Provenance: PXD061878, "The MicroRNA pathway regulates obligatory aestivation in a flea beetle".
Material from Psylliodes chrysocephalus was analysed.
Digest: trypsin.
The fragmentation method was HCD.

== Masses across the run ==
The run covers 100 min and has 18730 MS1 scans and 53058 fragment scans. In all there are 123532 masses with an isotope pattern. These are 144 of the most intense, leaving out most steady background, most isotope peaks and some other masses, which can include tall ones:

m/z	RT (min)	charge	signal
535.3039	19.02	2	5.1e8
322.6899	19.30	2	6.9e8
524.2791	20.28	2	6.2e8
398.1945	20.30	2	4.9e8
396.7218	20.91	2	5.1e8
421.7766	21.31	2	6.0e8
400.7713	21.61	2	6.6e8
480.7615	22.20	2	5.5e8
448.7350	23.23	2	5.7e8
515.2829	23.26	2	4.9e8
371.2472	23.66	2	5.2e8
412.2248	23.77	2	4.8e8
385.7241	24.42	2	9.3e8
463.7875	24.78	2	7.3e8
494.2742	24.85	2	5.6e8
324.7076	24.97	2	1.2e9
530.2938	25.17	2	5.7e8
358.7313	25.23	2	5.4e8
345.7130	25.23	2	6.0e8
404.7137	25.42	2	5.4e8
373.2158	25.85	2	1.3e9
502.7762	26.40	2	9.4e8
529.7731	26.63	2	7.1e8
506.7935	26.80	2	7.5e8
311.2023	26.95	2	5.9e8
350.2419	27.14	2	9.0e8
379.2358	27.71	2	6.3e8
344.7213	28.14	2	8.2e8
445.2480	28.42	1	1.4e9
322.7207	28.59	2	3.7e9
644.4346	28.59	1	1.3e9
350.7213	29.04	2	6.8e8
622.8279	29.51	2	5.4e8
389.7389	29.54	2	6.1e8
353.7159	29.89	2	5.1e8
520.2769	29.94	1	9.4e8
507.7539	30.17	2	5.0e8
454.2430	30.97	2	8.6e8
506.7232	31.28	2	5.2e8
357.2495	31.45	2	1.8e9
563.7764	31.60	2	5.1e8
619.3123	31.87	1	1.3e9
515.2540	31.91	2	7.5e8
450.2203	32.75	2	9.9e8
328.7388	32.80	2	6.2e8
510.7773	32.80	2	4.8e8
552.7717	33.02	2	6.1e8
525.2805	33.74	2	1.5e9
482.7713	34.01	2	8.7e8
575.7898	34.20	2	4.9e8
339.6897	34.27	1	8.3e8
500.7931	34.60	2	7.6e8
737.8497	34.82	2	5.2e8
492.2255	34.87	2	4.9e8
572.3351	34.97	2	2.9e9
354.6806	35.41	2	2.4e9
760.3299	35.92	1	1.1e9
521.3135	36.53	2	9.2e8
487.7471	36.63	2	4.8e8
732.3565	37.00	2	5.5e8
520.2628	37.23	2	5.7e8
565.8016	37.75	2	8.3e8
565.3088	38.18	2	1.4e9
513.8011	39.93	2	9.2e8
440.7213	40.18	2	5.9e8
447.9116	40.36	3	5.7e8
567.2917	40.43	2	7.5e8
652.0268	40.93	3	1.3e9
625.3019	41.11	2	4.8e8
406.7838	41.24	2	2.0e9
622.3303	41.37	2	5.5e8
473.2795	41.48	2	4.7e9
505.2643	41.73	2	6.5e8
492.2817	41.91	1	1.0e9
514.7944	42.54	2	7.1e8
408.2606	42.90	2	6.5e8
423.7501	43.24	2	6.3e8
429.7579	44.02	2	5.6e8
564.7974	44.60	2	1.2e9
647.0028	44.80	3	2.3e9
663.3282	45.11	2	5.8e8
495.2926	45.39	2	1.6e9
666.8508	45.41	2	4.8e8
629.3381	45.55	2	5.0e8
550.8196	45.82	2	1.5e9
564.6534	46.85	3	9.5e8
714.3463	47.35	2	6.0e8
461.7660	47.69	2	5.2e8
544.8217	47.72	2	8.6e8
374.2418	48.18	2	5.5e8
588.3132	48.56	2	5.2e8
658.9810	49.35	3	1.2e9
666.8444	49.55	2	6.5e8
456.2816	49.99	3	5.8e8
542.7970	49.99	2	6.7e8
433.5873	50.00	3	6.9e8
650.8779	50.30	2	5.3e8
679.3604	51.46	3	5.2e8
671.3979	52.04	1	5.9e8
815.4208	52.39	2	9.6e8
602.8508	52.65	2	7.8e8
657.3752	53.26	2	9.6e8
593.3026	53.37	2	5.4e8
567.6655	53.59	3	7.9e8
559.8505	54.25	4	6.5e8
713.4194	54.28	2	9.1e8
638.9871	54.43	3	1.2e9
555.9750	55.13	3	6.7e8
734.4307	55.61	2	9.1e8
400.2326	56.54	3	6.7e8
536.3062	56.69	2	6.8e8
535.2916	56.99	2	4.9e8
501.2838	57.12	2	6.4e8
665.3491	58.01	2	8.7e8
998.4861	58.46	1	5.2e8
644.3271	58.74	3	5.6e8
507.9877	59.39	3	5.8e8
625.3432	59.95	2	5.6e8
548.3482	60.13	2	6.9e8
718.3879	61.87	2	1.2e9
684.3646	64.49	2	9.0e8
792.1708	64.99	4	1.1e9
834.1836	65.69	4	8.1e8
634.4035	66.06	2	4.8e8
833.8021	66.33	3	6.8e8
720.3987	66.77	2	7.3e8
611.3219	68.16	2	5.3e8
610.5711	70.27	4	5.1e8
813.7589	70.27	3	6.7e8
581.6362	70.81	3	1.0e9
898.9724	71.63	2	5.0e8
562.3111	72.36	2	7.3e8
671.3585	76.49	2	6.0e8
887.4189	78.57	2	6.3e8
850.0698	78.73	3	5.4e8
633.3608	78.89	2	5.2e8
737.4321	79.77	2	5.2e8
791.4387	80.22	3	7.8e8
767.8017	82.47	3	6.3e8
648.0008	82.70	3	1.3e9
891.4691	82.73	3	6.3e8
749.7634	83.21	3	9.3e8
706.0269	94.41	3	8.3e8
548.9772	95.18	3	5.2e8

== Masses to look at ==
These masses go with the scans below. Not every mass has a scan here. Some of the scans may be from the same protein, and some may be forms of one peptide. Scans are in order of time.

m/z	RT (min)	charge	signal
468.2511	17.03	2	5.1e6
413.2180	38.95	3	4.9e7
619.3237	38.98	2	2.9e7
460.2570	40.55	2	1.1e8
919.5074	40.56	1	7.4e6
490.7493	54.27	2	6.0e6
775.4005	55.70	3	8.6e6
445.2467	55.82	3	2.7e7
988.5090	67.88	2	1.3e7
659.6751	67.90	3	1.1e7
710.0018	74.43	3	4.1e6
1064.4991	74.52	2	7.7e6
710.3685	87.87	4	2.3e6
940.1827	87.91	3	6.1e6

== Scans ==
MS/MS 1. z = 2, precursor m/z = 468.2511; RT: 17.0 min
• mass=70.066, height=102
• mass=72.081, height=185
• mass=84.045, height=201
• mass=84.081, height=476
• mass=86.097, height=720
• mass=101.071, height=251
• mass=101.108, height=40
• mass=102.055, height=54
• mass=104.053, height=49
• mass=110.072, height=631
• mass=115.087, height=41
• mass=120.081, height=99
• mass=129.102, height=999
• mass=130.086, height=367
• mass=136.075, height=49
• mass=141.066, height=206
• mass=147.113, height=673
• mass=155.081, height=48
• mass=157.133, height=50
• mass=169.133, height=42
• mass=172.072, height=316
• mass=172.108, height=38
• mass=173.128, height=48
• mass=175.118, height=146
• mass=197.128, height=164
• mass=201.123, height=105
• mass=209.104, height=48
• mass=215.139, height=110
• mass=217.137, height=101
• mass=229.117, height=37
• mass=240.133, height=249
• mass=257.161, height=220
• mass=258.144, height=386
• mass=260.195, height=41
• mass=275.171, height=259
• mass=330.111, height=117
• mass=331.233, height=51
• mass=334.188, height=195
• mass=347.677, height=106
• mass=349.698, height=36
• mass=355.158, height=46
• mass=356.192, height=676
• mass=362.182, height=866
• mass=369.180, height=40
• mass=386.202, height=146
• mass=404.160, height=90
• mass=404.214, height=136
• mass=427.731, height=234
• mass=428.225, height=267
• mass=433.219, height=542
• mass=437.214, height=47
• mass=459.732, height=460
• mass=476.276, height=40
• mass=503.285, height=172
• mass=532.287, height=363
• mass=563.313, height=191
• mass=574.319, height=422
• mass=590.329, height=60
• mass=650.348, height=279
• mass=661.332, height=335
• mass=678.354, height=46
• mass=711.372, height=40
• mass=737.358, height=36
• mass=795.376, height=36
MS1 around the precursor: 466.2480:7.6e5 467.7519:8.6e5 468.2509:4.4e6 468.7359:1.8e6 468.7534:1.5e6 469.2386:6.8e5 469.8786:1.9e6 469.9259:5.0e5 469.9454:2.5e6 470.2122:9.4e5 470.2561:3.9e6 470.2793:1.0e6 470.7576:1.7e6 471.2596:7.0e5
Possible sequences:
#1 [-17.0265]-QIHAVEQK - very strong
Protein: Cytoplasmic aconitate hydratase (PSYICH_LOCUS13773, A0A9P0DBD9)
Peak identities:
• mass=70.066, height=102 = none
• mass=72.081, height=185 = V immonium
• mass=84.045, height=201 = a1
• mass=84.081, height=476 = K-NH3 immonium
• mass=86.097, height=720 = L/I immonium
• mass=101.071, height=251 = Q immonium
• mass=101.108, height=40 = K immonium
• mass=102.055, height=54 = E immonium
• mass=104.053, height=49 = none
• mass=110.072, height=631 = H immonium
• mass=115.087, height=41 = none
• mass=120.081, height=99 = none
• mass=129.102, height=999 = y1-H2O
• mass=130.086, height=367 = y1-NH3
• mass=136.075, height=49 = none
• mass=141.066, height=206 = none
• mass=147.113, height=673 = y1
• mass=155.081, height=48 = none
• mass=157.133, height=50 = none
• mass=169.133, height=42 = none
• mass=172.072, height=316 = none
• mass=172.108, height=38 = none
• mass=173.128, height=48 = none
• mass=175.118, height=146 = none
• mass=197.128, height=164 = a2
• mass=201.123, height=105 = int(VE-CO)
• mass=209.104, height=48 = int(HA)
• mass=215.139, height=110 = none
• mass=217.137, height=101 = none
• mass=229.117, height=37 = int(VE)
• mass=240.133, height=249 = none
• mass=257.161, height=220 = y2-H2O
• mass=258.144, height=386 = y2-NH3
• mass=260.195, height=41 = none
• mass=275.171, height=259 = y2
• mass=330.111, height=117 = none
• mass=331.233, height=51 = none
• mass=334.188, height=195 = a3
• mass=347.677, height=106 = y6-NH3++
• mass=349.698, height=36 = none
• mass=355.158, height=46 = none
• mass=356.192, height=676 = y6++
• mass=362.182, height=866 = b3
• mass=369.180, height=40 = none
• mass=386.202, height=146 = y3-H2O
• mass=404.160, height=90 = none
• mass=404.214, height=136 = y3
• mass=427.731, height=234 = none
• mass=428.225, height=267 = none
• mass=433.219, height=542 = b4
• mass=437.214, height=47 = int(HAVE)
• mass=459.732, height=460 = parent-NH3++
• mass=476.276, height=40 = none
• mass=503.285, height=172 = y4
• mass=532.287, height=363 = b5
• mass=563.313, height=191 = none
• mass=574.319, height=422 = y5
• mass=590.329, height=60 = none
• mass=650.348, height=279 = none
• mass=661.332, height=335 = b6
• mass=678.354, height=46 = none
• mass=711.372, height=40 = y6
• mass=737.358, height=36 = none
• mass=795.376, height=36 = none

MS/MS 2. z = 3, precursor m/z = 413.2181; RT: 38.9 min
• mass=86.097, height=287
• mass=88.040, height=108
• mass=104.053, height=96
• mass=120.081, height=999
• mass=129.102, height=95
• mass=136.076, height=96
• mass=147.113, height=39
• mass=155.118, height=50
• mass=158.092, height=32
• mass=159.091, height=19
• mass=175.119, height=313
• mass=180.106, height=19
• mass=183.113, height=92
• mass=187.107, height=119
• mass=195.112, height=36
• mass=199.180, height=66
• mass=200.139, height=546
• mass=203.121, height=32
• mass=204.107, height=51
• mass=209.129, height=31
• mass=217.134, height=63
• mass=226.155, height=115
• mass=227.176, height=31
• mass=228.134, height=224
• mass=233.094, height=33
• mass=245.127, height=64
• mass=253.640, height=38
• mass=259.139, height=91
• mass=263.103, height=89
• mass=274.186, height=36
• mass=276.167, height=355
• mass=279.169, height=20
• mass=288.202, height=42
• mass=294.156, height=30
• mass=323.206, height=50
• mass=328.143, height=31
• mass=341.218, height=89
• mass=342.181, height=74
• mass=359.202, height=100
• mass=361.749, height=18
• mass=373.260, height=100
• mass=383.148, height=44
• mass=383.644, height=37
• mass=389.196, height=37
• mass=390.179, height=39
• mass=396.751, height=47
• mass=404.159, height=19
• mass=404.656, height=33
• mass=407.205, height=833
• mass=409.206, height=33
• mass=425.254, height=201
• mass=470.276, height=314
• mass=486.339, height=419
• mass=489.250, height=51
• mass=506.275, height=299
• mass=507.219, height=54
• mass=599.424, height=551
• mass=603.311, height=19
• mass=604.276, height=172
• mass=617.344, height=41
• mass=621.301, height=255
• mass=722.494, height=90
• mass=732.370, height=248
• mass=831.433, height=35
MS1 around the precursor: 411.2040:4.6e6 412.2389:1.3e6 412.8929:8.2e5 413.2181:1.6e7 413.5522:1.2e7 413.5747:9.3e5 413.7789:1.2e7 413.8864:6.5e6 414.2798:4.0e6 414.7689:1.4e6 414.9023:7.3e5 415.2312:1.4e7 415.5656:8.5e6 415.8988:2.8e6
Possible sequences:
#1 KPPFFDVMTR - very strong
Protein: Cytoplasmic aconitate hydratase (PSYICH_LOCUS13773, A0A9P0DBD9)
Peak identities:
• mass=86.097, height=287 = none
• mass=88.040, height=108 = D immonium
• mass=104.053, height=96 = M immonium
• mass=120.081, height=999 = F immonium
• mass=129.102, height=95 = none
• mass=136.076, height=96 = none
• mass=147.113, height=39 = none
• mass=155.118, height=50 = none
• mass=158.092, height=32 = y1-NH3
• mass=159.091, height=19 = none
• mass=175.119, height=313 = y1
• mass=180.106, height=19 = none
• mass=183.113, height=92 = none
• mass=187.107, height=119 = none
• mass=195.112, height=36 = int(PP)
• mass=199.180, height=66 = none
• mass=200.139, height=546 = none
• mass=203.121, height=32 = none
• mass=204.107, height=51 = y3++
• mass=209.129, height=31 = b2-NH3
• mass=217.134, height=63 = none
• mass=226.155, height=115 = b2
• mass=227.176, height=31 = none
• mass=228.134, height=224 = none
• mass=233.094, height=33 = int(MT)
• mass=245.127, height=64 = y4-NH3++
• mass=253.640, height=38 = y4++
• mass=259.139, height=91 = y2-NH3
• mass=263.103, height=89 = int(FD)
• mass=274.186, height=36 = none
• mass=276.167, height=355 = y2
• mass=279.169, height=20 = none
• mass=288.202, height=42 = none
• mass=294.156, height=30 = none
• mass=323.206, height=50 = b3
• mass=328.143, height=31 = none
• mass=341.218, height=89 = none
• mass=342.181, height=74 = int(PPF)
• mass=359.202, height=100 = none
• mass=361.749, height=18 = none
• mass=373.260, height=100 = none
• mass=383.148, height=44 = none
• mass=383.644, height=37 = none
• mass=389.196, height=37 = y3-H2O
• mass=390.179, height=39 = y3-NH3
• mass=396.751, height=47 = none
• mass=404.159, height=19 = none
• mass=404.656, height=33 = none
• mass=407.205, height=833 = y3
• mass=409.206, height=33 = none
• mass=425.254, height=201 = none
• mass=470.276, height=314 = b4
• mass=486.339, height=419 = none
• mass=489.250, height=51 = y4-NH3
• mass=506.275, height=299 = y4
• mass=507.219, height=54 = int(PFFD)
• mass=599.424, height=551 = none
• mass=603.311, height=19 = none
• mass=604.276, height=172 = y5-NH3
• mass=617.344, height=41 = b5
• mass=621.301, height=255 = y5
• mass=722.494, height=90 = none
• mass=732.370, height=248 = b6
• mass=831.433, height=35 = b7

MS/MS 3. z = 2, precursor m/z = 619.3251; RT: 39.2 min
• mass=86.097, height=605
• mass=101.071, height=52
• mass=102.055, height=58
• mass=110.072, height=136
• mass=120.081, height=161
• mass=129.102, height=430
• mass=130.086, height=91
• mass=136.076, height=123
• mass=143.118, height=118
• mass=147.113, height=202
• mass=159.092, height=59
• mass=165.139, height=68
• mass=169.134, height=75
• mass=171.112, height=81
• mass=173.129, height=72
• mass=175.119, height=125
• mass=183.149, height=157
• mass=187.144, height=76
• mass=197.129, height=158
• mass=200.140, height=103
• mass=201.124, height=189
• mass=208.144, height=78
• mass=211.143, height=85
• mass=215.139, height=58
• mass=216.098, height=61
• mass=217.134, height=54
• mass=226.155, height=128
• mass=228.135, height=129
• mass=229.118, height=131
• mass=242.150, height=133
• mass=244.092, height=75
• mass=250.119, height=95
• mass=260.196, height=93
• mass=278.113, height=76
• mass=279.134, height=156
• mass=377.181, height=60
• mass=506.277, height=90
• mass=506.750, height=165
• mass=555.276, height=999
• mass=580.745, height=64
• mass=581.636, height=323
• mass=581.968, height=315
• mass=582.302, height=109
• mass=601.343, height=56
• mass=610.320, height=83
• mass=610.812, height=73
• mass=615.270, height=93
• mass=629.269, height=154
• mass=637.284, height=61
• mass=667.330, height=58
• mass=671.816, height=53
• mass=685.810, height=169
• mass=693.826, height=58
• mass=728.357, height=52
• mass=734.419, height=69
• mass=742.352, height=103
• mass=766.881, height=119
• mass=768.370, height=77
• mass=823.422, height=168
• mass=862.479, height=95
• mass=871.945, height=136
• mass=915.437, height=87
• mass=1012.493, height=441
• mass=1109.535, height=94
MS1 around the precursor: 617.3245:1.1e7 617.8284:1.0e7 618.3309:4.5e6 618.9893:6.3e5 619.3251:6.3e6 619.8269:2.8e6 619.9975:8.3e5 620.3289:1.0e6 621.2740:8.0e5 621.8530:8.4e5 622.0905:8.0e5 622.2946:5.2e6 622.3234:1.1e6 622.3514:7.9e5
The same neutral mass as scan 2, in a different charge state and at about the same time. The peaks in common include that scan's b2, y1 and y4.
Possible sequences:
#1 KPPFFDVMTR - very strong
Protein: Cytoplasmic aconitate hydratase (PSYICH_LOCUS13773, A0A9P0DBD9)
Peak identities:
• mass=86.097, height=605 = none
• mass=101.071, height=52 = none
• mass=102.055, height=58 = none
• mass=110.072, height=136 = none
• mass=120.081, height=161 = F immonium
• mass=129.102, height=430 = none
• mass=130.086, height=91 = none
• mass=136.076, height=123 = none
• mass=143.118, height=118 = none
• mass=147.113, height=202 = none
• mass=159.092, height=59 = none
• mass=165.139, height=68 = none
• mass=169.134, height=75 = none
• mass=171.112, height=81 = none
• mass=173.129, height=72 = none
• mass=175.119, height=125 = y1
• mass=183.149, height=157 = none
• mass=187.144, height=76 = none
• mass=197.129, height=158 = none
• mass=200.140, height=103 = none
• mass=201.124, height=189 = none
• mass=208.144, height=78 = b2-H2O
• mass=211.143, height=85 = none
• mass=215.139, height=58 = none
• mass=216.098, height=61 = none
• mass=217.134, height=54 = none
• mass=226.155, height=128 = b2
• mass=228.135, height=129 = none
• mass=229.118, height=131 = none
• mass=242.150, height=133 = none
• mass=244.092, height=75 = none
• mass=250.119, height=95 = none
• mass=260.196, height=93 = none
• mass=278.113, height=76 = none
• mass=279.134, height=156 = none
• mass=377.181, height=60 = none
• mass=506.277, height=90 = y4
• mass=506.750, height=165 = y8++
• mass=555.276, height=999 = y9++
• mass=580.745, height=64 = none
• mass=581.636, height=323 = none
• mass=581.968, height=315 = none
• mass=582.302, height=109 = none
• mass=601.343, height=56 = none
• mass=610.320, height=83 = parent-H2O++
• mass=610.812, height=73 = parent-NH3++
• mass=615.270, height=93 = none
• mass=629.269, height=154 = none
• mass=637.284, height=61 = none
• mass=667.330, height=58 = none
• mass=671.816, height=53 = none
• mass=685.810, height=169 = none
• mass=693.826, height=58 = none
• mass=728.357, height=52 = none
• mass=734.419, height=69 = none
• mass=742.352, height=103 = none
• mass=766.881, height=119 = none
• mass=768.370, height=77 = y6
• mass=823.422, height=168 = none
• mass=862.479, height=95 = none
• mass=871.945, height=136 = none
• mass=915.437, height=87 = y7
• mass=1012.493, height=441 = y8
• mass=1109.535, height=94 = y9

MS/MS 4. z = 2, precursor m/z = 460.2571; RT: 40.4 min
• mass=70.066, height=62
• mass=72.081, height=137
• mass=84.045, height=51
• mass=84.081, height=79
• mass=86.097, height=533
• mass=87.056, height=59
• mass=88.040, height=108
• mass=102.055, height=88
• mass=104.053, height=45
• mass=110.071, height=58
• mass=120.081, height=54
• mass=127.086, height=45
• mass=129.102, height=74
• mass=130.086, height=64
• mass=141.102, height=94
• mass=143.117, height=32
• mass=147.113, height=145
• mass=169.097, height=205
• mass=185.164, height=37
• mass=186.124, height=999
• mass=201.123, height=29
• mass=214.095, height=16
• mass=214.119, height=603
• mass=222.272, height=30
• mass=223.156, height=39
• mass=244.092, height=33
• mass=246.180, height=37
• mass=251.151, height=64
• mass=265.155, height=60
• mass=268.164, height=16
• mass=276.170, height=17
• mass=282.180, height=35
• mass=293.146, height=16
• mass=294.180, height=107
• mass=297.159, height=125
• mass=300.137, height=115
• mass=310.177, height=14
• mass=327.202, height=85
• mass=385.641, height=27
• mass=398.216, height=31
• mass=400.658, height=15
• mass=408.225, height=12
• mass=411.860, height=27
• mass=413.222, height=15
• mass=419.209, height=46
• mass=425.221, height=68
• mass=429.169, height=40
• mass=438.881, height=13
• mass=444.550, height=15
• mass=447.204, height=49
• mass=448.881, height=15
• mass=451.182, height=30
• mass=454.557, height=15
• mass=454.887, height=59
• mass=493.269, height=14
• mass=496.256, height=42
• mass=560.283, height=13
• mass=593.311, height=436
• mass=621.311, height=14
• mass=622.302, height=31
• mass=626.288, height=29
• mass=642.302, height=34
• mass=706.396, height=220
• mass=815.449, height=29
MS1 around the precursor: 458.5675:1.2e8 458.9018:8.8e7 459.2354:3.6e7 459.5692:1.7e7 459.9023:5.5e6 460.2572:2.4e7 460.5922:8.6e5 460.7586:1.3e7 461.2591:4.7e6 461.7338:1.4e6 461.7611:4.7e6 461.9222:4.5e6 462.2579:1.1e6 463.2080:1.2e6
Possible sequences:
#1 NVIPAMFK - very strong
Protein: Cytoplasmic aconitate hydratase (PSYICH_LOCUS13773, A0A9P0DBD9)
Peak identities:
• mass=70.066, height=62 = P immonium
• mass=72.081, height=137 = V immonium
• mass=84.045, height=51 = none
• mass=84.081, height=79 = K-NH3 immonium
• mass=86.097, height=533 = L/I immonium
• mass=87.056, height=59 = a1
• mass=88.040, height=108 = none
• mass=102.055, height=88 = none
• mass=104.053, height=45 = M immonium
• mass=110.071, height=58 = none
• mass=120.081, height=54 = F immonium
• mass=127.086, height=45 = none
• mass=129.102, height=74 = y1-H2O
• mass=130.086, height=64 = y1-NH3
• mass=141.102, height=94 = int(PA-CO)
• mass=143.117, height=32 = none
• mass=147.113, height=145 = y1
• mass=169.097, height=205 = int(PA)
• mass=185.164, height=37 = none
• mass=186.124, height=999 = a2
• mass=201.123, height=29 = none
• mass=214.095, height=16 = none
• mass=214.119, height=603 = b2
• mass=222.272, height=30 = none
• mass=223.156, height=39 = none
• mass=244.092, height=33 = none
• mass=246.180, height=37 = none
• mass=251.151, height=64 = none
• mass=265.155, height=60 = none
• mass=268.164, height=16 = none
• mass=276.170, height=17 = y2-H2O
• mass=282.180, height=35 = int(IPA)
• mass=293.146, height=16 = none
• mass=294.180, height=107 = y2
• mass=297.159, height=125 = y5++
• mass=300.137, height=115 = int(PAM)
• mass=310.177, height=14 = b3-NH3
• mass=327.202, height=85 = b3
• mass=385.641, height=27 = none
• mass=398.216, height=31 = none
• mass=400.658, height=15 = none
• mass=408.225, height=12 = none
• mass=411.860, height=27 = none
• mass=413.222, height=15 = int(IPAM)
• mass=419.209, height=46 = none
• mass=425.221, height=68 = y3
• mass=429.169, height=40 = none
• mass=438.881, height=13 = none
• mass=444.550, height=15 = none
• mass=447.204, height=49 = int(PAMF)
• mass=448.881, height=15 = none
• mass=451.182, height=30 = none
• mass=454.557, height=15 = none
• mass=454.887, height=59 = none
• mass=493.269, height=14 = none
• mass=496.256, height=42 = y4
• mass=560.283, height=13 = none
• mass=593.311, height=436 = y5
• mass=621.311, height=14 = none
• mass=622.302, height=31 = none
• mass=626.288, height=29 = none
• mass=642.302, height=34 = none
• mass=706.396, height=220 = y6
• mass=815.449, height=29 = none

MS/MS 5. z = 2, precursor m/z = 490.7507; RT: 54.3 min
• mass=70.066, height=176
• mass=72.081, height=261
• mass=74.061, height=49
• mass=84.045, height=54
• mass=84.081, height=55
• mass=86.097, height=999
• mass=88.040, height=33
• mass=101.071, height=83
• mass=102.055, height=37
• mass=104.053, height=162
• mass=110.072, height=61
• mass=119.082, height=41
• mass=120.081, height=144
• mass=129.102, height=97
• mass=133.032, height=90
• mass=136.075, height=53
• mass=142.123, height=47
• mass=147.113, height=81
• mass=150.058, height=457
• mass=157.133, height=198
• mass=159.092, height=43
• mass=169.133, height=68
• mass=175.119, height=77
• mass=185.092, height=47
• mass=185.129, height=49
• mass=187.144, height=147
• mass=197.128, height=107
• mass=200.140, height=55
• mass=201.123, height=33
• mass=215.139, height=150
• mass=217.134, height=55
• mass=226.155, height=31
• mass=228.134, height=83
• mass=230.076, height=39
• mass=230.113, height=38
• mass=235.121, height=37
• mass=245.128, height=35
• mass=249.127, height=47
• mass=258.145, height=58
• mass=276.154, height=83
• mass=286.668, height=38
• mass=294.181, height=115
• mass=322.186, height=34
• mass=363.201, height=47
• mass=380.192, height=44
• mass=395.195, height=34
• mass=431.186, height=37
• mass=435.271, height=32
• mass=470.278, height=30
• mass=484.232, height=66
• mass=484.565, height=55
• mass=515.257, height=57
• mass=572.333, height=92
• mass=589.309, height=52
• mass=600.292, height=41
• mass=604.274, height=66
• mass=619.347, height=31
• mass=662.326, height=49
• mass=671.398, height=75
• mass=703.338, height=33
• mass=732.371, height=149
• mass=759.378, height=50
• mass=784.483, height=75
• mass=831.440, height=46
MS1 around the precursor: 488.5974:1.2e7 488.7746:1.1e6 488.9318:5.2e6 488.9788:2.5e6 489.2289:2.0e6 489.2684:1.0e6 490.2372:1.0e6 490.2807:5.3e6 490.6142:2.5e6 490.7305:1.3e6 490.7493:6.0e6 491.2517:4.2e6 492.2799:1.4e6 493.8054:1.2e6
Against scan 2, this peptide measures about 257.15 Da lighter. Shared peaks include scan 2's b2, b4, b6 and b7. Shifted by that mass: that scan's y3 to 150.06 (y1 here), y4 to 249.13 (y2 here).
Possible sequences:
#1 KPPFFDVM - strong
Protein: Cytoplasmic aconitate hydratase (PSYICH_LOCUS13773, A0A9P0DBD9)
Peak identities:
• mass=70.066, height=176 = P immonium
• mass=72.081, height=261 = V immonium
• mass=74.061, height=49 = none
• mass=84.045, height=54 = none
• mass=84.081, height=55 = K-NH3 immonium
• mass=86.097, height=999 = none
• mass=88.040, height=33 = D immonium
• mass=101.071, height=83 = none
• mass=102.055, height=37 = none
• mass=104.053, height=162 = M immonium
• mass=110.072, height=61 = none
• mass=119.082, height=41 = none
• mass=120.081, height=144 = F immonium
• mass=129.102, height=97 = none
• mass=133.032, height=90 = none
• mass=136.075, height=53 = none
• mass=142.123, height=47 = none
• mass=147.113, height=81 = none
• mass=150.058, height=457 = y1
• mass=157.133, height=198 = none
• mass=159.092, height=43 = none
• mass=169.133, height=68 = none
• mass=175.119, height=77 = none
• mass=185.092, height=47 = none
• mass=185.129, height=49 = none
• mass=187.144, height=147 = none
• mass=197.128, height=107 = none
• mass=200.140, height=55 = none
• mass=201.123, height=33 = none
• mass=215.139, height=150 = none
• mass=217.134, height=55 = none
• mass=226.155, height=31 = b2
• mass=228.134, height=83 = none
• mass=230.076, height=39 = none
• mass=230.113, height=38 = none
• mass=235.121, height=37 = none
• mass=245.128, height=35 = none
• mass=249.127, height=47 = y2
• mass=258.145, height=58 = none
• mass=276.154, height=83 = none
• mass=286.668, height=38 = none
• mass=294.181, height=115 = none
• mass=322.186, height=34 = none
• mass=363.201, height=47 = none
• mass=380.192, height=44 = none
• mass=395.195, height=34 = none
• mass=431.186, height=37 = none
• mass=435.271, height=32 = none
• mass=470.278, height=30 = b4
• mass=484.232, height=66 = none
• mass=484.565, height=55 = none
• mass=515.257, height=57 = none
• mass=572.333, height=92 = none
• mass=589.309, height=52 = none
• mass=600.292, height=41 = none
• mass=604.274, height=66 = int(PPFFD)
• mass=619.347, height=31 = none
• mass=662.326, height=49 = none
• mass=671.398, height=75 = none
• mass=703.338, height=33 = none
• mass=732.371, height=149 = b6
• mass=759.378, height=50 = none
• mass=784.483, height=75 = none
• mass=831.440, height=46 = b7

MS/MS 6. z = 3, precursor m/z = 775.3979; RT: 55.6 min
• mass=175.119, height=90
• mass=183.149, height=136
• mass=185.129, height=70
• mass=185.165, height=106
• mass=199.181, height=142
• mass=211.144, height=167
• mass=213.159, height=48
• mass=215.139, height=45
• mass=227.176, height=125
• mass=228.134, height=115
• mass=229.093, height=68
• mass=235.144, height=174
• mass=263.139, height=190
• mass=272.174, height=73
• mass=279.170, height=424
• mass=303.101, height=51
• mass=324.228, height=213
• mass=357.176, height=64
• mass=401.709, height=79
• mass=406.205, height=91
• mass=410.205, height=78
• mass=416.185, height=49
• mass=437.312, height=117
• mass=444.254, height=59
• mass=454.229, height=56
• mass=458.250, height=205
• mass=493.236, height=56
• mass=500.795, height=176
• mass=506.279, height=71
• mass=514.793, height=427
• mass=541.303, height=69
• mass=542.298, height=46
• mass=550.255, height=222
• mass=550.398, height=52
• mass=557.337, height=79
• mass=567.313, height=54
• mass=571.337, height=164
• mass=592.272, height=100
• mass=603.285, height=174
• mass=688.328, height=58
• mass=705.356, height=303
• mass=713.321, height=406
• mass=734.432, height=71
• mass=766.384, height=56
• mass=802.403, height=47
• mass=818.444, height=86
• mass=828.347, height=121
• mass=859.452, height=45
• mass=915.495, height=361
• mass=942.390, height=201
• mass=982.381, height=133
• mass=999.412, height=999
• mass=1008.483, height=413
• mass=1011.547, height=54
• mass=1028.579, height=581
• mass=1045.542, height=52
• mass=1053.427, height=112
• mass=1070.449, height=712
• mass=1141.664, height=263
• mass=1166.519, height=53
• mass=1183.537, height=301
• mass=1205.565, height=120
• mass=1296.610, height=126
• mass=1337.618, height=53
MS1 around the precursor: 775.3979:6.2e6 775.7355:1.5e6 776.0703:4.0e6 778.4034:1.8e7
Possible sequences:
#1 YGKNEIPLIIIAGNDYGSGSSR - very strong
Protein: Cytoplasmic aconitate hydratase (PSYICH_LOCUS13773, A0A9P0DBD9)
Peak identities:
• mass=175.119, height=90 = y1
• mass=183.149, height=136 = int(IP-CO)
• mass=185.129, height=70 = int(IA)
• mass=185.165, height=106 = none
• mass=199.181, height=142 = int(LI-CO)
• mass=211.144, height=167 = int(IP)
• mass=213.159, height=48 = none
• mass=215.139, height=45 = none
• mass=227.176, height=125 = int(LI)
• mass=228.134, height=115 = none
• mass=229.093, height=68 = none
• mass=235.144, height=174 = none
• mass=263.139, height=190 = none
• mass=272.174, height=73 = none
• mass=279.170, height=424 = none
• mass=303.101, height=51 = none
• mass=324.228, height=213 = int(IPL)
• mass=357.176, height=64 = int(NEI)
• mass=401.709, height=79 = b7++
• mass=406.205, height=91 = y4
• mass=410.205, height=78 = none
• mass=416.185, height=49 = none
• mass=437.312, height=117 = int(IPLI)
• mass=444.254, height=59 = none
• mass=454.229, height=56 = int(NEIP)
• mass=458.250, height=205 = b8++
• mass=493.236, height=56 = y5
• mass=500.795, height=176 = none
• mass=506.279, height=71 = b9-NH3++
• mass=514.793, height=427 = b9++
• mass=541.303, height=69 = none
• mass=542.298, height=46 = none
• mass=550.255, height=222 = y6
• mass=550.398, height=52 = int(PLIII)
• mass=557.337, height=79 = none
• mass=567.313, height=54 = none
• mass=571.337, height=164 = b10++
• mass=592.272, height=100 = b5
• mass=603.285, height=174 = none
• mass=688.328, height=58 = b6-NH3
• mass=705.356, height=303 = b6
• mass=713.321, height=406 = y7
• mass=734.432, height=71 = none
• mass=766.384, height=56 = none
• mass=802.403, height=47 = b7
• mass=818.444, height=86 = none
• mass=828.347, height=121 = y8
• mass=859.452, height=45 = none
• mass=915.495, height=361 = b8
• mass=942.390, height=201 = y9
• mass=982.381, height=133 = y10-NH3
• mass=999.412, height=999 = y10
• mass=1008.483, height=413 = none
• mass=1011.547, height=54 = b9-NH3
• mass=1028.579, height=581 = b9
• mass=1045.542, height=52 = none
• mass=1053.427, height=112 = y11-NH3
• mass=1070.449, height=712 = y11
• mass=1141.664, height=263 = b10
• mass=1166.519, height=53 = none
• mass=1183.537, height=301 = y12
• mass=1205.565, height=120 = none
• mass=1296.610, height=126 = y13
• mass=1337.618, height=53 = none

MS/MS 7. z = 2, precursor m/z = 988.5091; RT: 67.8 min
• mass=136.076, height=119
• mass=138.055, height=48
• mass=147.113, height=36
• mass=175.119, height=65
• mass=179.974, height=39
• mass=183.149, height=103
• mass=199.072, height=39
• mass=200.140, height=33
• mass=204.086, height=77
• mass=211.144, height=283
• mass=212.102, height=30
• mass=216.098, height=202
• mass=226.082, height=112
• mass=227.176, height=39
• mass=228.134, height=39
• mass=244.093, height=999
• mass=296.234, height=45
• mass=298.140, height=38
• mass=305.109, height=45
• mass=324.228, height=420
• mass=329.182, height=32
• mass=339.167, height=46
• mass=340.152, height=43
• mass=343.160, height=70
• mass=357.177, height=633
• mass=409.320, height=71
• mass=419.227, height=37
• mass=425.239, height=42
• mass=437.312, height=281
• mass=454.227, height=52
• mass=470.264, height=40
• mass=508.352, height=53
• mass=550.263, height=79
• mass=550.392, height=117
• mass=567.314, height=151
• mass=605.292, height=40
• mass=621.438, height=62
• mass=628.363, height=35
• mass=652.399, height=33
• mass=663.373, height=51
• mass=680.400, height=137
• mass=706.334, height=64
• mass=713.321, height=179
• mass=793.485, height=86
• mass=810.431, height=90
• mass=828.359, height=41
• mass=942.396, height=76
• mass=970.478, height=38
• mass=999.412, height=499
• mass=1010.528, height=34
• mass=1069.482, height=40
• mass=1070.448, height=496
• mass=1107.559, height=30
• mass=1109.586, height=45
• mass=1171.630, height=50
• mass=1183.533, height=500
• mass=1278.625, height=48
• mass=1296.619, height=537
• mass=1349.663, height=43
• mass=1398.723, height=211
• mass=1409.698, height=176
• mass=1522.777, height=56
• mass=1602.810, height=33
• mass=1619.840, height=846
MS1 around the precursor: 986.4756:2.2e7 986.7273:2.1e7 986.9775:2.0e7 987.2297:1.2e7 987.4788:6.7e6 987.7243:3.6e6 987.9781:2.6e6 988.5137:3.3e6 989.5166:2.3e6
Relative to scan 6, the neutral mass is about 348.17 Da lighter. Recurring here: scan 6's y6, y7, y8, y9, y10, y11, y12 and y13. Shifted by that mass: scan 6's b7 to 454.23 (b4 here), b8 to 567.31 (b5 here), b9 to 680.40 (b6 here), b10 to 793.49 (b7 here).
Possible sequences:
#1 NEIPLIIIAGNDYGSGSSR - very strong
Protein: Cytoplasmic aconitate hydratase (PSYICH_LOCUS13773, A0A9P0DBD9)
Peak identities:
• mass=136.076, height=119 = Y immonium
• mass=138.055, height=48 = none
• mass=147.113, height=36 = none
• mass=175.119, height=65 = y1
• mass=179.974, height=39 = none
• mass=183.149, height=103 = int(IP-CO)
• mass=199.072, height=39 = none
• mass=200.140, height=33 = none
• mass=204.086, height=77 = none
• mass=211.144, height=283 = int(IP)
• mass=212.102, height=30 = none
• mass=216.098, height=202 = a2
• mass=226.082, height=112 = b2-H2O
• mass=227.176, height=39 = int(LI)
• mass=228.134, height=39 = none
• mass=244.093, height=999 = b2
• mass=296.234, height=45 = none
• mass=298.140, height=38 = none
• mass=305.109, height=45 = none
• mass=324.228, height=420 = int(IPL)
• mass=329.182, height=32 = a3
• mass=339.167, height=46 = b3-H2O
• mass=340.152, height=43 = b3-NH3
• mass=343.160, height=70 = none
• mass=357.177, height=633 = b3
• mass=409.320, height=71 = none
• mass=419.227, height=37 = none
• mass=425.239, height=42 = none
• mass=437.312, height=281 = int(IPLI)
• mass=454.227, height=52 = b4
• mass=470.264, height=40 = none
• mass=508.352, height=53 = none
• mass=550.263, height=79 = y6
• mass=550.392, height=117 = none
• mass=567.314, height=151 = b5
• mass=605.292, height=40 = none
• mass=621.438, height=62 = int(PLIIIA)
• mass=628.363, height=35 = none
• mass=652.399, height=33 = a6
• mass=663.373, height=51 = b6-NH3
• mass=680.400, height=137 = b6
• mass=706.334, height=64 = none
• mass=713.321, height=179 = y7
• mass=793.485, height=86 = b7
• mass=810.431, height=90 = y16++
• mass=828.359, height=41 = y8
• mass=942.396, height=76 = y9
• mass=970.478, height=38 = none
• mass=999.412, height=499 = y10
• mass=1010.528, height=34 = none
• mass=1069.482, height=40 = none
• mass=1070.448, height=496 = y11
• mass=1107.559, height=30 = none
• mass=1109.586, height=45 = none
• mass=1171.630, height=50 = none
• mass=1183.533, height=500 = y12
• mass=1278.625, height=48 = none
• mass=1296.619, height=537 = y13
• mass=1349.663, height=43 = none
• mass=1398.723, height=211 = none
• mass=1409.698, height=176 = y14
• mass=1522.777, height=56 = y15
• mass=1602.810, height=33 = y16-NH3
• mass=1619.840, height=846 = y16

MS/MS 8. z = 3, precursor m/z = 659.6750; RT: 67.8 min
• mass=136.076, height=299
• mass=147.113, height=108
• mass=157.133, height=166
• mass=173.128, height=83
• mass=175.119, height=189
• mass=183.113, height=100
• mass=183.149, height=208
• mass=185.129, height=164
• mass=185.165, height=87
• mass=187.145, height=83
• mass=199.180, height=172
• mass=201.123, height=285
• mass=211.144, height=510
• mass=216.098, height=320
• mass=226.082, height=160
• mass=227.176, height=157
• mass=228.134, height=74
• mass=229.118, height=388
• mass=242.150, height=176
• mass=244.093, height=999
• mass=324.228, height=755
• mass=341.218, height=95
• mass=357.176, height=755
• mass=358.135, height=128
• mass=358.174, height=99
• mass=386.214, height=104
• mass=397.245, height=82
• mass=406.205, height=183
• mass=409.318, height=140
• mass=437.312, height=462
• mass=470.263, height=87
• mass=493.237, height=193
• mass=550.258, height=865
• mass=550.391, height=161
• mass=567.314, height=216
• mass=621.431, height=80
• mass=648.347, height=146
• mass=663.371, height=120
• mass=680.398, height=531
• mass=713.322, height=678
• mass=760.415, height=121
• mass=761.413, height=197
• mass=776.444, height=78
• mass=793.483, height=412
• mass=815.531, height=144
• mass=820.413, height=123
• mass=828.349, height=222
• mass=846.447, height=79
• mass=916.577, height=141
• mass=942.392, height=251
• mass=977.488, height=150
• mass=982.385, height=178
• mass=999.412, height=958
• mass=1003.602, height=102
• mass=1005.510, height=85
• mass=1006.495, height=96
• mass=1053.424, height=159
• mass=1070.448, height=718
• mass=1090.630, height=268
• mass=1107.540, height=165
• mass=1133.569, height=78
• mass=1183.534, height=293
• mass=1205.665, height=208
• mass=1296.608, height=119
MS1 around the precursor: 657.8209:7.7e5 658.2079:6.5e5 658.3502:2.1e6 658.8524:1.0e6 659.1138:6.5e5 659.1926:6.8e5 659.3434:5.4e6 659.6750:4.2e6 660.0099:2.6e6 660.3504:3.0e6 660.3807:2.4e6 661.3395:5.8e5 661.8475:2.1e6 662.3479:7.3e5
Possible sequences:
#1 NEIPLIIIAGNDYGSGSSR isolated at M+1 - very strong
Protein: Cytoplasmic aconitate hydratase (PSYICH_LOCUS13773, A0A9P0DBD9)
Peak identities:
• mass=136.076, height=299 = Y immonium
• mass=147.113, height=108 = none
• mass=157.133, height=166 = int(IA-CO)
• mass=173.128, height=83 = none
• mass=175.119, height=189 = y1
• mass=183.113, height=100 = none
• mass=183.149, height=208 = int(IP-CO)
• mass=185.129, height=164 = int(IA)
• mass=185.165, height=87 = none
• mass=187.145, height=83 = none
• mass=199.180, height=172 = int(LI-CO)
• mass=201.123, height=285 = none
• mass=211.144, height=510 = int(IP)
• mass=216.098, height=320 = a2
• mass=226.082, height=160 = b2-H2O
• mass=227.176, height=157 = int(LI)
• mass=228.134, height=74 = none
• mass=229.118, height=388 = none
• mass=242.150, height=176 = int(IAG)
• mass=244.093, height=999 = b2
• mass=324.228, height=755 = int(IPL)
• mass=341.218, height=95 = none
• mass=357.176, height=755 = b3
• mass=358.135, height=128 = int(AGND)
• mass=358.174, height=99 = none
• mass=386.214, height=104 = none
• mass=397.245, height=82 = none
• mass=406.205, height=183 = y4
• mass=409.318, height=140 = none
• mass=437.312, height=462 = int(IPLI)
• mass=470.263, height=87 = none
• mass=493.237, height=193 = y5
• mass=550.258, height=865 = y6
• mass=550.391, height=161 = none
• mass=567.314, height=216 = b5
• mass=621.431, height=80 = int(PLIIIA)
• mass=648.347, height=146 = none
• mass=663.371, height=120 = b6-NH3
• mass=680.398, height=531 = b6
• mass=713.322, height=678 = y7
• mass=760.415, height=121 = none
• mass=761.413, height=197 = none
• mass=776.444, height=78 = none
• mass=793.483, height=412 = b7
• mass=815.531, height=144 = none
• mass=820.413, height=123 = none
• mass=828.349, height=222 = y8
• mass=846.447, height=79 = none
• mass=916.577, height=141 = none
• mass=942.392, height=251 = y9
• mass=977.488, height=150 = none
• mass=982.385, height=178 = y10-NH3
• mass=999.412, height=958 = y10
• mass=1003.602, height=102 = none
• mass=1005.510, height=85 = none
• mass=1006.495, height=96 = none
• mass=1053.424, height=159 = y11-NH3
• mass=1070.448, height=718 = y11
• mass=1090.630, height=268 = none
• mass=1107.540, height=165 = none
• mass=1133.569, height=78 = none
• mass=1183.534, height=293 = y12
• mass=1205.665, height=208 = none
• mass=1296.608, height=119 = y13

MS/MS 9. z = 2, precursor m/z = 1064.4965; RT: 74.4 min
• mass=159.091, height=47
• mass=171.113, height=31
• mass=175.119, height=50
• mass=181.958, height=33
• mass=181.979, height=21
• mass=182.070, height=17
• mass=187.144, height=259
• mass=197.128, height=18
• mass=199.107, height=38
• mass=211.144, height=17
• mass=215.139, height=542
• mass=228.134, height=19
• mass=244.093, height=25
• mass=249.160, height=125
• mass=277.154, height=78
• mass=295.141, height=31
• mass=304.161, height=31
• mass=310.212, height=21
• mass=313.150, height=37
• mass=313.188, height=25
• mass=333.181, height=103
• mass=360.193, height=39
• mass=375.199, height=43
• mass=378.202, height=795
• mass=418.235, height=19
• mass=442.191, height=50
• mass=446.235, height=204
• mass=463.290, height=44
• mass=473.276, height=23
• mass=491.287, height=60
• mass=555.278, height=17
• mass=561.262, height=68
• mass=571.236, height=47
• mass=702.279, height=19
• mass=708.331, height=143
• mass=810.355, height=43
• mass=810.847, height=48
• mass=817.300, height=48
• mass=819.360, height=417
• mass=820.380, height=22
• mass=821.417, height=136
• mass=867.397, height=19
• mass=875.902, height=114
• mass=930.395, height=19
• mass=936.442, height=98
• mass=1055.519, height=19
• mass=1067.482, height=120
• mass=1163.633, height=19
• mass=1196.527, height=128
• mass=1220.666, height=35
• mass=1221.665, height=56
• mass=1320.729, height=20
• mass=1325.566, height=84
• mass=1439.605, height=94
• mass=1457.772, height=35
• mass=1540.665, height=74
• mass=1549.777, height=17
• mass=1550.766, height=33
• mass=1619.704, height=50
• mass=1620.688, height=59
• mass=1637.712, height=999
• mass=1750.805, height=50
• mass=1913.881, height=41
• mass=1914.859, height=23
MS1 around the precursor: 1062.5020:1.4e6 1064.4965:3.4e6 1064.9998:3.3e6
Possible sequences:
#1 TIYLPTNEEMDIFDAAER - very strong
Protein: Cytoplasmic aconitate hydratase (PSYICH_LOCUS13773, A0A9P0DBD9)
Peak identities:
• mass=159.091, height=47 = none
• mass=171.113, height=31 = int(PT-CO)
• mass=175.119, height=50 = y1
• mass=181.958, height=33 = none
• mass=181.979, height=21 = none
• mass=182.070, height=17 = none
• mass=187.144, height=259 = a2
• mass=197.128, height=18 = b2-H2O
• mass=199.107, height=38 = int(PT)
• mass=211.144, height=17 = int(LP)
• mass=215.139, height=542 = b2
• mass=228.134, height=19 = none
• mass=244.093, height=25 = int(NE)
• mass=249.160, height=125 = int(IY-CO)
• mass=277.154, height=78 = int(IY)
• mass=295.141, height=31 = int(PTN-H2O)
• mass=304.161, height=31 = y2
• mass=310.212, height=21 = none
• mass=313.150, height=37 = int(PTN)
• mass=313.188, height=25 = none
• mass=333.181, height=103 = none
• mass=360.193, height=39 = b3-H2O
• mass=375.199, height=43 = y3
• mass=378.202, height=795 = b3
• mass=418.235, height=19 = none
• mass=442.191, height=50 = int(PTNE)
• mass=446.235, height=204 = y4
• mass=463.290, height=44 = a4
• mass=473.276, height=23 = b4-H2O
• mass=491.287, height=60 = b4
• mass=555.278, height=17 = none
• mass=561.262, height=68 = y5
• mass=571.236, height=47 = int(PTNEE)
• mass=702.279, height=19 = int(PTNEEM)
• mass=708.331, height=143 = y6
• mass=810.355, height=43 = y14-H2O++
• mass=810.847, height=48 = y14-NH3++
• mass=817.300, height=48 = none
• mass=819.360, height=417 = y14++
• mass=820.380, height=22 = none
• mass=821.417, height=136 = y7
• mass=867.397, height=19 = none
• mass=875.902, height=114 = y15++
• mass=930.395, height=19 = none
• mass=936.442, height=98 = y8
• mass=1055.519, height=19 = none
• mass=1067.482, height=120 = y9
• mass=1163.633, height=19 = none
• mass=1196.527, height=128 = y10
• mass=1220.666, height=35 = none
• mass=1221.665, height=56 = none
• mass=1320.729, height=20 = none
• mass=1325.566, height=84 = y11
• mass=1439.605, height=94 = y12
• mass=1457.772, height=35 = none
• mass=1540.665, height=74 = y13
• mass=1549.777, height=17 = none
• mass=1550.766, height=33 = none
• mass=1619.704, height=50 = y14-H2O
• mass=1620.688, height=59 = y14-NH3
• mass=1637.712, height=999 = y14
• mass=1750.805, height=50 = y15
• mass=1913.881, height=41 = none
• mass=1914.859, height=23 = none

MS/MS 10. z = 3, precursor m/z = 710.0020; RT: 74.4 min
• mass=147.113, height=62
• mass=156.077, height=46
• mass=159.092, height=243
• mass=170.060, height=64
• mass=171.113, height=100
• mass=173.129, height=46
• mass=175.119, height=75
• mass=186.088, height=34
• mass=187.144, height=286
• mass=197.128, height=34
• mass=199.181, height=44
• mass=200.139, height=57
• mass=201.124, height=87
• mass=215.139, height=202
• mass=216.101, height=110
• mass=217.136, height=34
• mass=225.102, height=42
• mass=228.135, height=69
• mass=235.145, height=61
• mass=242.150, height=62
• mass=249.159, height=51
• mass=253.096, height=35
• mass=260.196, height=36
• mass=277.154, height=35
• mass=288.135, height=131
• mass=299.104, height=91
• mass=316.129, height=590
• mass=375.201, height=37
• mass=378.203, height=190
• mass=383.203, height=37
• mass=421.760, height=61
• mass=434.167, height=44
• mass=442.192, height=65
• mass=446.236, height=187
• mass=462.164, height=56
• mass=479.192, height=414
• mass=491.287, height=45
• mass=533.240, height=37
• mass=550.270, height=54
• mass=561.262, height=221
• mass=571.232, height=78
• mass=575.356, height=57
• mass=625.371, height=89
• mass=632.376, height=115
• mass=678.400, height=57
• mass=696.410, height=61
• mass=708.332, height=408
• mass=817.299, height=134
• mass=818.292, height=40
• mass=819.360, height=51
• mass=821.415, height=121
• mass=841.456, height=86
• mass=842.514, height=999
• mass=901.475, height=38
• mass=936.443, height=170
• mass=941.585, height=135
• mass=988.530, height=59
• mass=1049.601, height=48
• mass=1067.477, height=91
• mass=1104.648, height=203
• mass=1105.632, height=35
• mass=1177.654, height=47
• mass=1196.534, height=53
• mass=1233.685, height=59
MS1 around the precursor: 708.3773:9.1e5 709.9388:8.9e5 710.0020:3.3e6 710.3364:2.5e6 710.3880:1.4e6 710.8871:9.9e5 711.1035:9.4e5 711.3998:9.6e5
The same neutral mass as scan 9, in a different charge state and at about the same time. Recurring here: that scan's y4, y5, y6, y7, y8, y9, y10 and y14++.
Possible sequences:
#1 TIYLPTNEEMDIFDAAER - very strong
Protein: Cytoplasmic aconitate hydratase (PSYICH_LOCUS13773, A0A9P0DBD9)
Peak identities:
• mass=147.113, height=62 = none
• mass=156.077, height=46 = none
• mass=159.092, height=243 = none
• mass=170.060, height=64 = none
• mass=171.113, height=100 = none
• mass=173.129, height=46 = none
• mass=175.119, height=75 = y1
• mass=186.088, height=34 = none
• mass=187.144, height=286 = a2
• mass=197.128, height=34 = b2-H2O
• mass=199.181, height=44 = none
• mass=200.139, height=57 = none
• mass=201.124, height=87 = none
• mass=215.139, height=202 = b2
• mass=216.101, height=110 = none
• mass=217.136, height=34 = none
• mass=225.102, height=42 = none
• mass=228.135, height=69 = none
• mass=235.145, height=61 = none
• mass=242.150, height=62 = none
• mass=249.159, height=51 = none
• mass=253.096, height=35 = none
• mass=260.196, height=36 = none
• mass=277.154, height=35 = none
• mass=288.135, height=131 = none
• mass=299.104, height=91 = none
• mass=316.129, height=590 = none
• mass=375.201, height=37 = y3
• mass=378.203, height=190 = b3
• mass=383.203, height=37 = none
• mass=421.760, height=61 = none
• mass=434.167, height=44 = none
• mass=442.192, height=65 = int(PTNE)
• mass=446.236, height=187 = y4
• mass=462.164, height=56 = none
• mass=479.192, height=414 = none
• mass=491.287, height=45 = b4
• mass=533.240, height=37 = none
• mass=550.270, height=54 = none
• mass=561.262, height=221 = y5
• mass=571.232, height=78 = int(PTNEE)
• mass=575.356, height=57 = none
• mass=625.371, height=89 = none
• mass=632.376, height=115 = none
• mass=678.400, height=57 = none
• mass=696.410, height=61 = none
• mass=708.332, height=408 = y6
• mass=817.299, height=134 = none
• mass=818.292, height=40 = none
• mass=819.360, height=51 = y14++
• mass=821.415, height=121 = y7
• mass=841.456, height=86 = none
• mass=842.514, height=999 = none
• mass=901.475, height=38 = none
• mass=936.443, height=170 = y8
• mass=941.585, height=135 = none
• mass=988.530, height=59 = none
• mass=1049.601, height=48 = none
• mass=1067.477, height=91 = y9
• mass=1104.648, height=203 = none
• mass=1105.632, height=35 = none
• mass=1177.654, height=47 = none
• mass=1196.534, height=53 = y10
• mass=1233.685, height=59 = none

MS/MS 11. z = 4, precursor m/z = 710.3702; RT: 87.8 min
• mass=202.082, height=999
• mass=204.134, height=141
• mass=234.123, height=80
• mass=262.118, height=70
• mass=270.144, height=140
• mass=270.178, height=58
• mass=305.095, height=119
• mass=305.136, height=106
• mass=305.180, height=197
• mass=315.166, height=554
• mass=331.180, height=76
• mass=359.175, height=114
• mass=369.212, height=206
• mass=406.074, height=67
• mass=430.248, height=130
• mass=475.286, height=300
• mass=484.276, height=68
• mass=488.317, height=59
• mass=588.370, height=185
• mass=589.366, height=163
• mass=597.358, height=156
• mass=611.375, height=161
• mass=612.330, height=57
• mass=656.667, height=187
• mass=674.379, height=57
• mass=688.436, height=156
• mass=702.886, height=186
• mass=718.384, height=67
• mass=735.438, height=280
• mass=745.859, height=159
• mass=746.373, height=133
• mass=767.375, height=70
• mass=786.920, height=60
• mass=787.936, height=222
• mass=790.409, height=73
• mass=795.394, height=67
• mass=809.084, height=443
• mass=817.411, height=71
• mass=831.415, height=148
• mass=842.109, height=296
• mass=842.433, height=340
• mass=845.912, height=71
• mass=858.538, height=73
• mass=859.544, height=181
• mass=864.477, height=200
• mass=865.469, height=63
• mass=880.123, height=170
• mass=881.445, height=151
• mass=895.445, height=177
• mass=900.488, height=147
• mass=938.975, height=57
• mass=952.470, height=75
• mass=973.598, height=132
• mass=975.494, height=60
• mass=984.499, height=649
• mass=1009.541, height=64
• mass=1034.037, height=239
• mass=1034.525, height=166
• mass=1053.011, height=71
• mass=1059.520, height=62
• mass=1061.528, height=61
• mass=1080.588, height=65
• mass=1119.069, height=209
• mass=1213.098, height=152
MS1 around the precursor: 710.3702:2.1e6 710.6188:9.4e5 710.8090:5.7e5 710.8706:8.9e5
Possible sequences:
#1 SNLVGMGIVPLQFLPGQNAEFLGLTGK, carrying a potassium ion in place of a proton (+37.956 Da) at an undetermined site - weak
Protein: Cytoplasmic aconitate hydratase (PSYICH_LOCUS13773, A0A9P0DBD9), if the peptide is right
Peak identities:
• mass=202.082, height=999 = b2
• mass=204.134, height=141 = y2
• mass=234.123, height=80 = none
• mass=262.118, height=70 = none
• mass=270.144, height=140 = none
• mass=270.178, height=58 = int(LVG)
• mass=305.095, height=119 = none
• mass=305.136, height=106 = none
• mass=305.180, height=197 = y3
• mass=315.166, height=554 = b3
• mass=331.180, height=76 = none
• mass=359.175, height=114 = int(GMGI)
• mass=369.212, height=206 = none
• mass=406.074, height=67 = none
• mass=430.248, height=130 = none
• mass=475.286, height=300 = y5
• mass=484.276, height=68 = none
• mass=488.317, height=59 = none
• mass=588.370, height=185 = y6
• mass=589.366, height=163 = none
• mass=597.358, height=156 = none
• mass=611.375, height=161 = none
• mass=612.330, height=57 = none
• mass=656.667, height=187 = none
• mass=674.379, height=57 = none
• mass=688.436, height=156 = none
• mass=702.886, height=186 = none
• mass=718.384, height=67 = none
• mass=735.438, height=280 = y7
• mass=745.859, height=159 = none
• mass=746.373, height=133 = none
• mass=767.375, height=70 = none
• mass=786.920, height=60 = none
• mass=787.936, height=222 = none
• mass=790.409, height=73 = none
• mass=795.394, height=67 = none
• mass=809.084, height=443 = none
• mass=817.411, height=71 = none
• mass=831.415, height=148 = none
• mass=842.109, height=296 = none
• mass=842.433, height=340 = none
• mass=845.912, height=71 = none
• mass=858.538, height=73 = none
• mass=859.544, height=181 = none
• mass=864.477, height=200 = none
• mass=865.469, height=63 = none
• mass=880.123, height=170 = none
• mass=881.445, height=151 = none
• mass=895.445, height=177 = none
• mass=900.488, height=147 = none
• mass=938.975, height=57 = none
• mass=952.470, height=75 = none
• mass=973.598, height=132 = none
• mass=975.494, height=60 = y18-H2O++
• mass=984.499, height=649 = y18++
• mass=1009.541, height=64 = none
• mass=1034.037, height=239 = y19++
• mass=1034.525, height=166 = none
• mass=1053.011, height=71 = none
• mass=1059.520, height=62 = none
• mass=1061.528, height=61 = none
• mass=1080.588, height=65 = none
• mass=1119.069, height=209 = none
• mass=1213.098, height=152 = none

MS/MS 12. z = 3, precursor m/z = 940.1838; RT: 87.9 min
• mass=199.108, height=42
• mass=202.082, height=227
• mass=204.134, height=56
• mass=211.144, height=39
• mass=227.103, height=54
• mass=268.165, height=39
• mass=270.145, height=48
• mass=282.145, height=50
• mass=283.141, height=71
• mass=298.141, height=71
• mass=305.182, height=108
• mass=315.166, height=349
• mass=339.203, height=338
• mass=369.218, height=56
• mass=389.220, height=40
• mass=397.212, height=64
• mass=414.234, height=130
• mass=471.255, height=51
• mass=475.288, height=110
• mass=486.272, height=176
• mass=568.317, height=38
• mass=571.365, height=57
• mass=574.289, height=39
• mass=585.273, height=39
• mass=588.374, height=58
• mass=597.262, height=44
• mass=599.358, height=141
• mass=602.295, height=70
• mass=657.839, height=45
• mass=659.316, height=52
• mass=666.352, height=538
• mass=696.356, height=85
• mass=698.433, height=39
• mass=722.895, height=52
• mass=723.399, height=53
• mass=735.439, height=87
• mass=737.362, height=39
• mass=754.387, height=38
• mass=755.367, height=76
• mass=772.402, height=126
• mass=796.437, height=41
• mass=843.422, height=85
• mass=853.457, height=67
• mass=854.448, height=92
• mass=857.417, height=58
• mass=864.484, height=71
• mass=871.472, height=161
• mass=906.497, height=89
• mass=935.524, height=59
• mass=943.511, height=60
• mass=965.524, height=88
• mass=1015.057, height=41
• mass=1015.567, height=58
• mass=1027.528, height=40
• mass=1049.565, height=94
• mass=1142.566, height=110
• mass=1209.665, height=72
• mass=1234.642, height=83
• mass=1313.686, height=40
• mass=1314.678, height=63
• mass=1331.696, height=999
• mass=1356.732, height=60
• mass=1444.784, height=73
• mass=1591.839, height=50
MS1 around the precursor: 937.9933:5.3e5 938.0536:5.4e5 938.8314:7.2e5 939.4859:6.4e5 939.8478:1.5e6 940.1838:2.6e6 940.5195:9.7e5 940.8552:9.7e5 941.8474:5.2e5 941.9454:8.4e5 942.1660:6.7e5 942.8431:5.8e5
Possible sequences:
#1 SNLVGMGIVP[+15.9949]LQFLPGQNAEFLGLTGK isolated at M+2 - strong
Protein: Cytoplasmic aconitate hydratase (PSYICH_LOCUS13773, A0A9P0DBD9)
Peak identities:
• mass=199.108, height=42 = none
• mass=202.082, height=227 = b2
• mass=204.134, height=56 = y2
• mass=211.144, height=39 = int(LP)
• mass=227.103, height=54 = none
• mass=268.165, height=39 = int(LPG)
• mass=270.145, height=48 = none
• mass=282.145, height=50 = none
• mass=283.141, height=71 = int(PGQ)
• mass=298.141, height=71 = b3-NH3
• mass=305.182, height=108 = y3
• mass=315.166, height=349 = b3
• mass=339.203, height=338 = none
• mass=369.218, height=56 = none
• mass=389.220, height=40 = int(LQF)
• mass=397.212, height=64 = b4-NH3
• mass=414.234, height=130 = b4
• mass=471.255, height=51 = b5
• mass=475.288, height=110 = y5
• mass=486.272, height=176 = int(QFLP)
• mass=568.317, height=38 = none
• mass=571.365, height=57 = none
• mass=574.289, height=39 = none
• mass=585.273, height=39 = b6-NH3
• mass=588.374, height=58 = y6
• mass=597.262, height=44 = int(PGQNAE)
• mass=599.358, height=141 = none
• mass=602.295, height=70 = b6
• mass=657.839, height=45 = y13-NH3++
• mass=659.316, height=52 = b7
• mass=666.352, height=538 = y13++
• mass=696.356, height=85 = none
• mass=698.433, height=39 = none
• mass=722.895, height=52 = y14++
• mass=723.399, height=53 = y14++ isotope
• mass=735.439, height=87 = y7
• mass=737.362, height=39 = none
• mass=754.387, height=38 = b8-H2O
• mass=755.367, height=76 = b8-NH3
• mass=772.402, height=126 = b8
• mass=796.437, height=41 = none
• mass=843.422, height=85 = none
• mass=853.457, height=67 = b9-H2O
• mass=854.448, height=92 = b9-NH3
• mass=857.417, height=58 = none
• mass=864.484, height=71 = y8
• mass=871.472, height=161 = b9
• mass=906.497, height=89 = none
• mass=935.524, height=59 = y9
• mass=943.511, height=60 = none
• mass=965.524, height=88 = none
• mass=1015.057, height=41 = none
• mass=1015.567, height=58 = none
• mass=1027.528, height=40 = none
• mass=1049.565, height=94 = y10
• mass=1142.566, height=110 = none
• mass=1209.665, height=72 = none
• mass=1234.642, height=83 = y12
• mass=1313.686, height=40 = y13-H2O
• mass=1314.678, height=63 = y13-NH3
• mass=1331.696, height=999 = y13
• mass=1356.732, height=60 = y26-NH3++
• mass=1444.784, height=73 = y14
• mass=1591.839, height=50 = y15

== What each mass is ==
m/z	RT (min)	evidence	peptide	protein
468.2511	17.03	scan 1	[-17.0265]-QIHAVEQK	Cytoplasmic aconitate hydratase (A0A9P0DBD9)
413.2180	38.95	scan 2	KPPFFDVMTR	Cytoplasmic aconitate hydratase (A0A9P0DBD9)
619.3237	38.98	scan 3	KPPFFDVMTR	Cytoplasmic aconitate hydratase (A0A9P0DBD9)
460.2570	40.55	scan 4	NVIPAMFK	Cytoplasmic aconitate hydratase (A0A9P0DBD9)
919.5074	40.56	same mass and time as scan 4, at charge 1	NVIPAMFK	Cytoplasmic aconitate hydratase (A0A9P0DBD9)
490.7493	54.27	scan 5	KPPFFDVM	Cytoplasmic aconitate hydratase (A0A9P0DBD9)
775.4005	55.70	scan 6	YGKNEIPLIIIAGNDYGSGSSR	Cytoplasmic aconitate hydratase (A0A9P0DBD9)
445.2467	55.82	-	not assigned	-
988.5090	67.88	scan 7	NEIPLIIIAGNDYGSGSSR	Cytoplasmic aconitate hydratase (A0A9P0DBD9)
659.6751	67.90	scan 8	NEIPLIIIAGNDYGSGSSR isolated at M+1	Cytoplasmic aconitate hydratase (A0A9P0DBD9)
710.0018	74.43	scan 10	TIYLPTNEEMDIFDAAER	Cytoplasmic aconitate hydratase (A0A9P0DBD9)
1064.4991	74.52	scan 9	TIYLPTNEEMDIFDAAER	Cytoplasmic aconitate hydratase (A0A9P0DBD9)
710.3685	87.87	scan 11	SNLVGMGIVPLQFLPGQNAEFLGLTGK + a potassium ion in place of a proton (+37.956 Da) (site open) (only a guess)	Cytoplasmic aconitate hydratase (A0A9P0DBD9), if the peptide is right
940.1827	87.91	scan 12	SNLVGMGIVP[+15.9949]LQFLPGQNAEFLGLTGK isolated at M+2	Cytoplasmic aconitate hydratase (A0A9P0DBD9)

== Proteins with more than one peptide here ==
- Scans 1, 2, 3, 4, 5, 6, 7, 8, 9, 10 and 12: 8 peptides of Cytoplasmic aconitate hydratase (PSYICH_LOCUS13773, A0A9P0DBD9). These scans cover residues 600-615, 650-659, 746-785 and 811-837 of its 894 residues. Scan 11 may belong here too.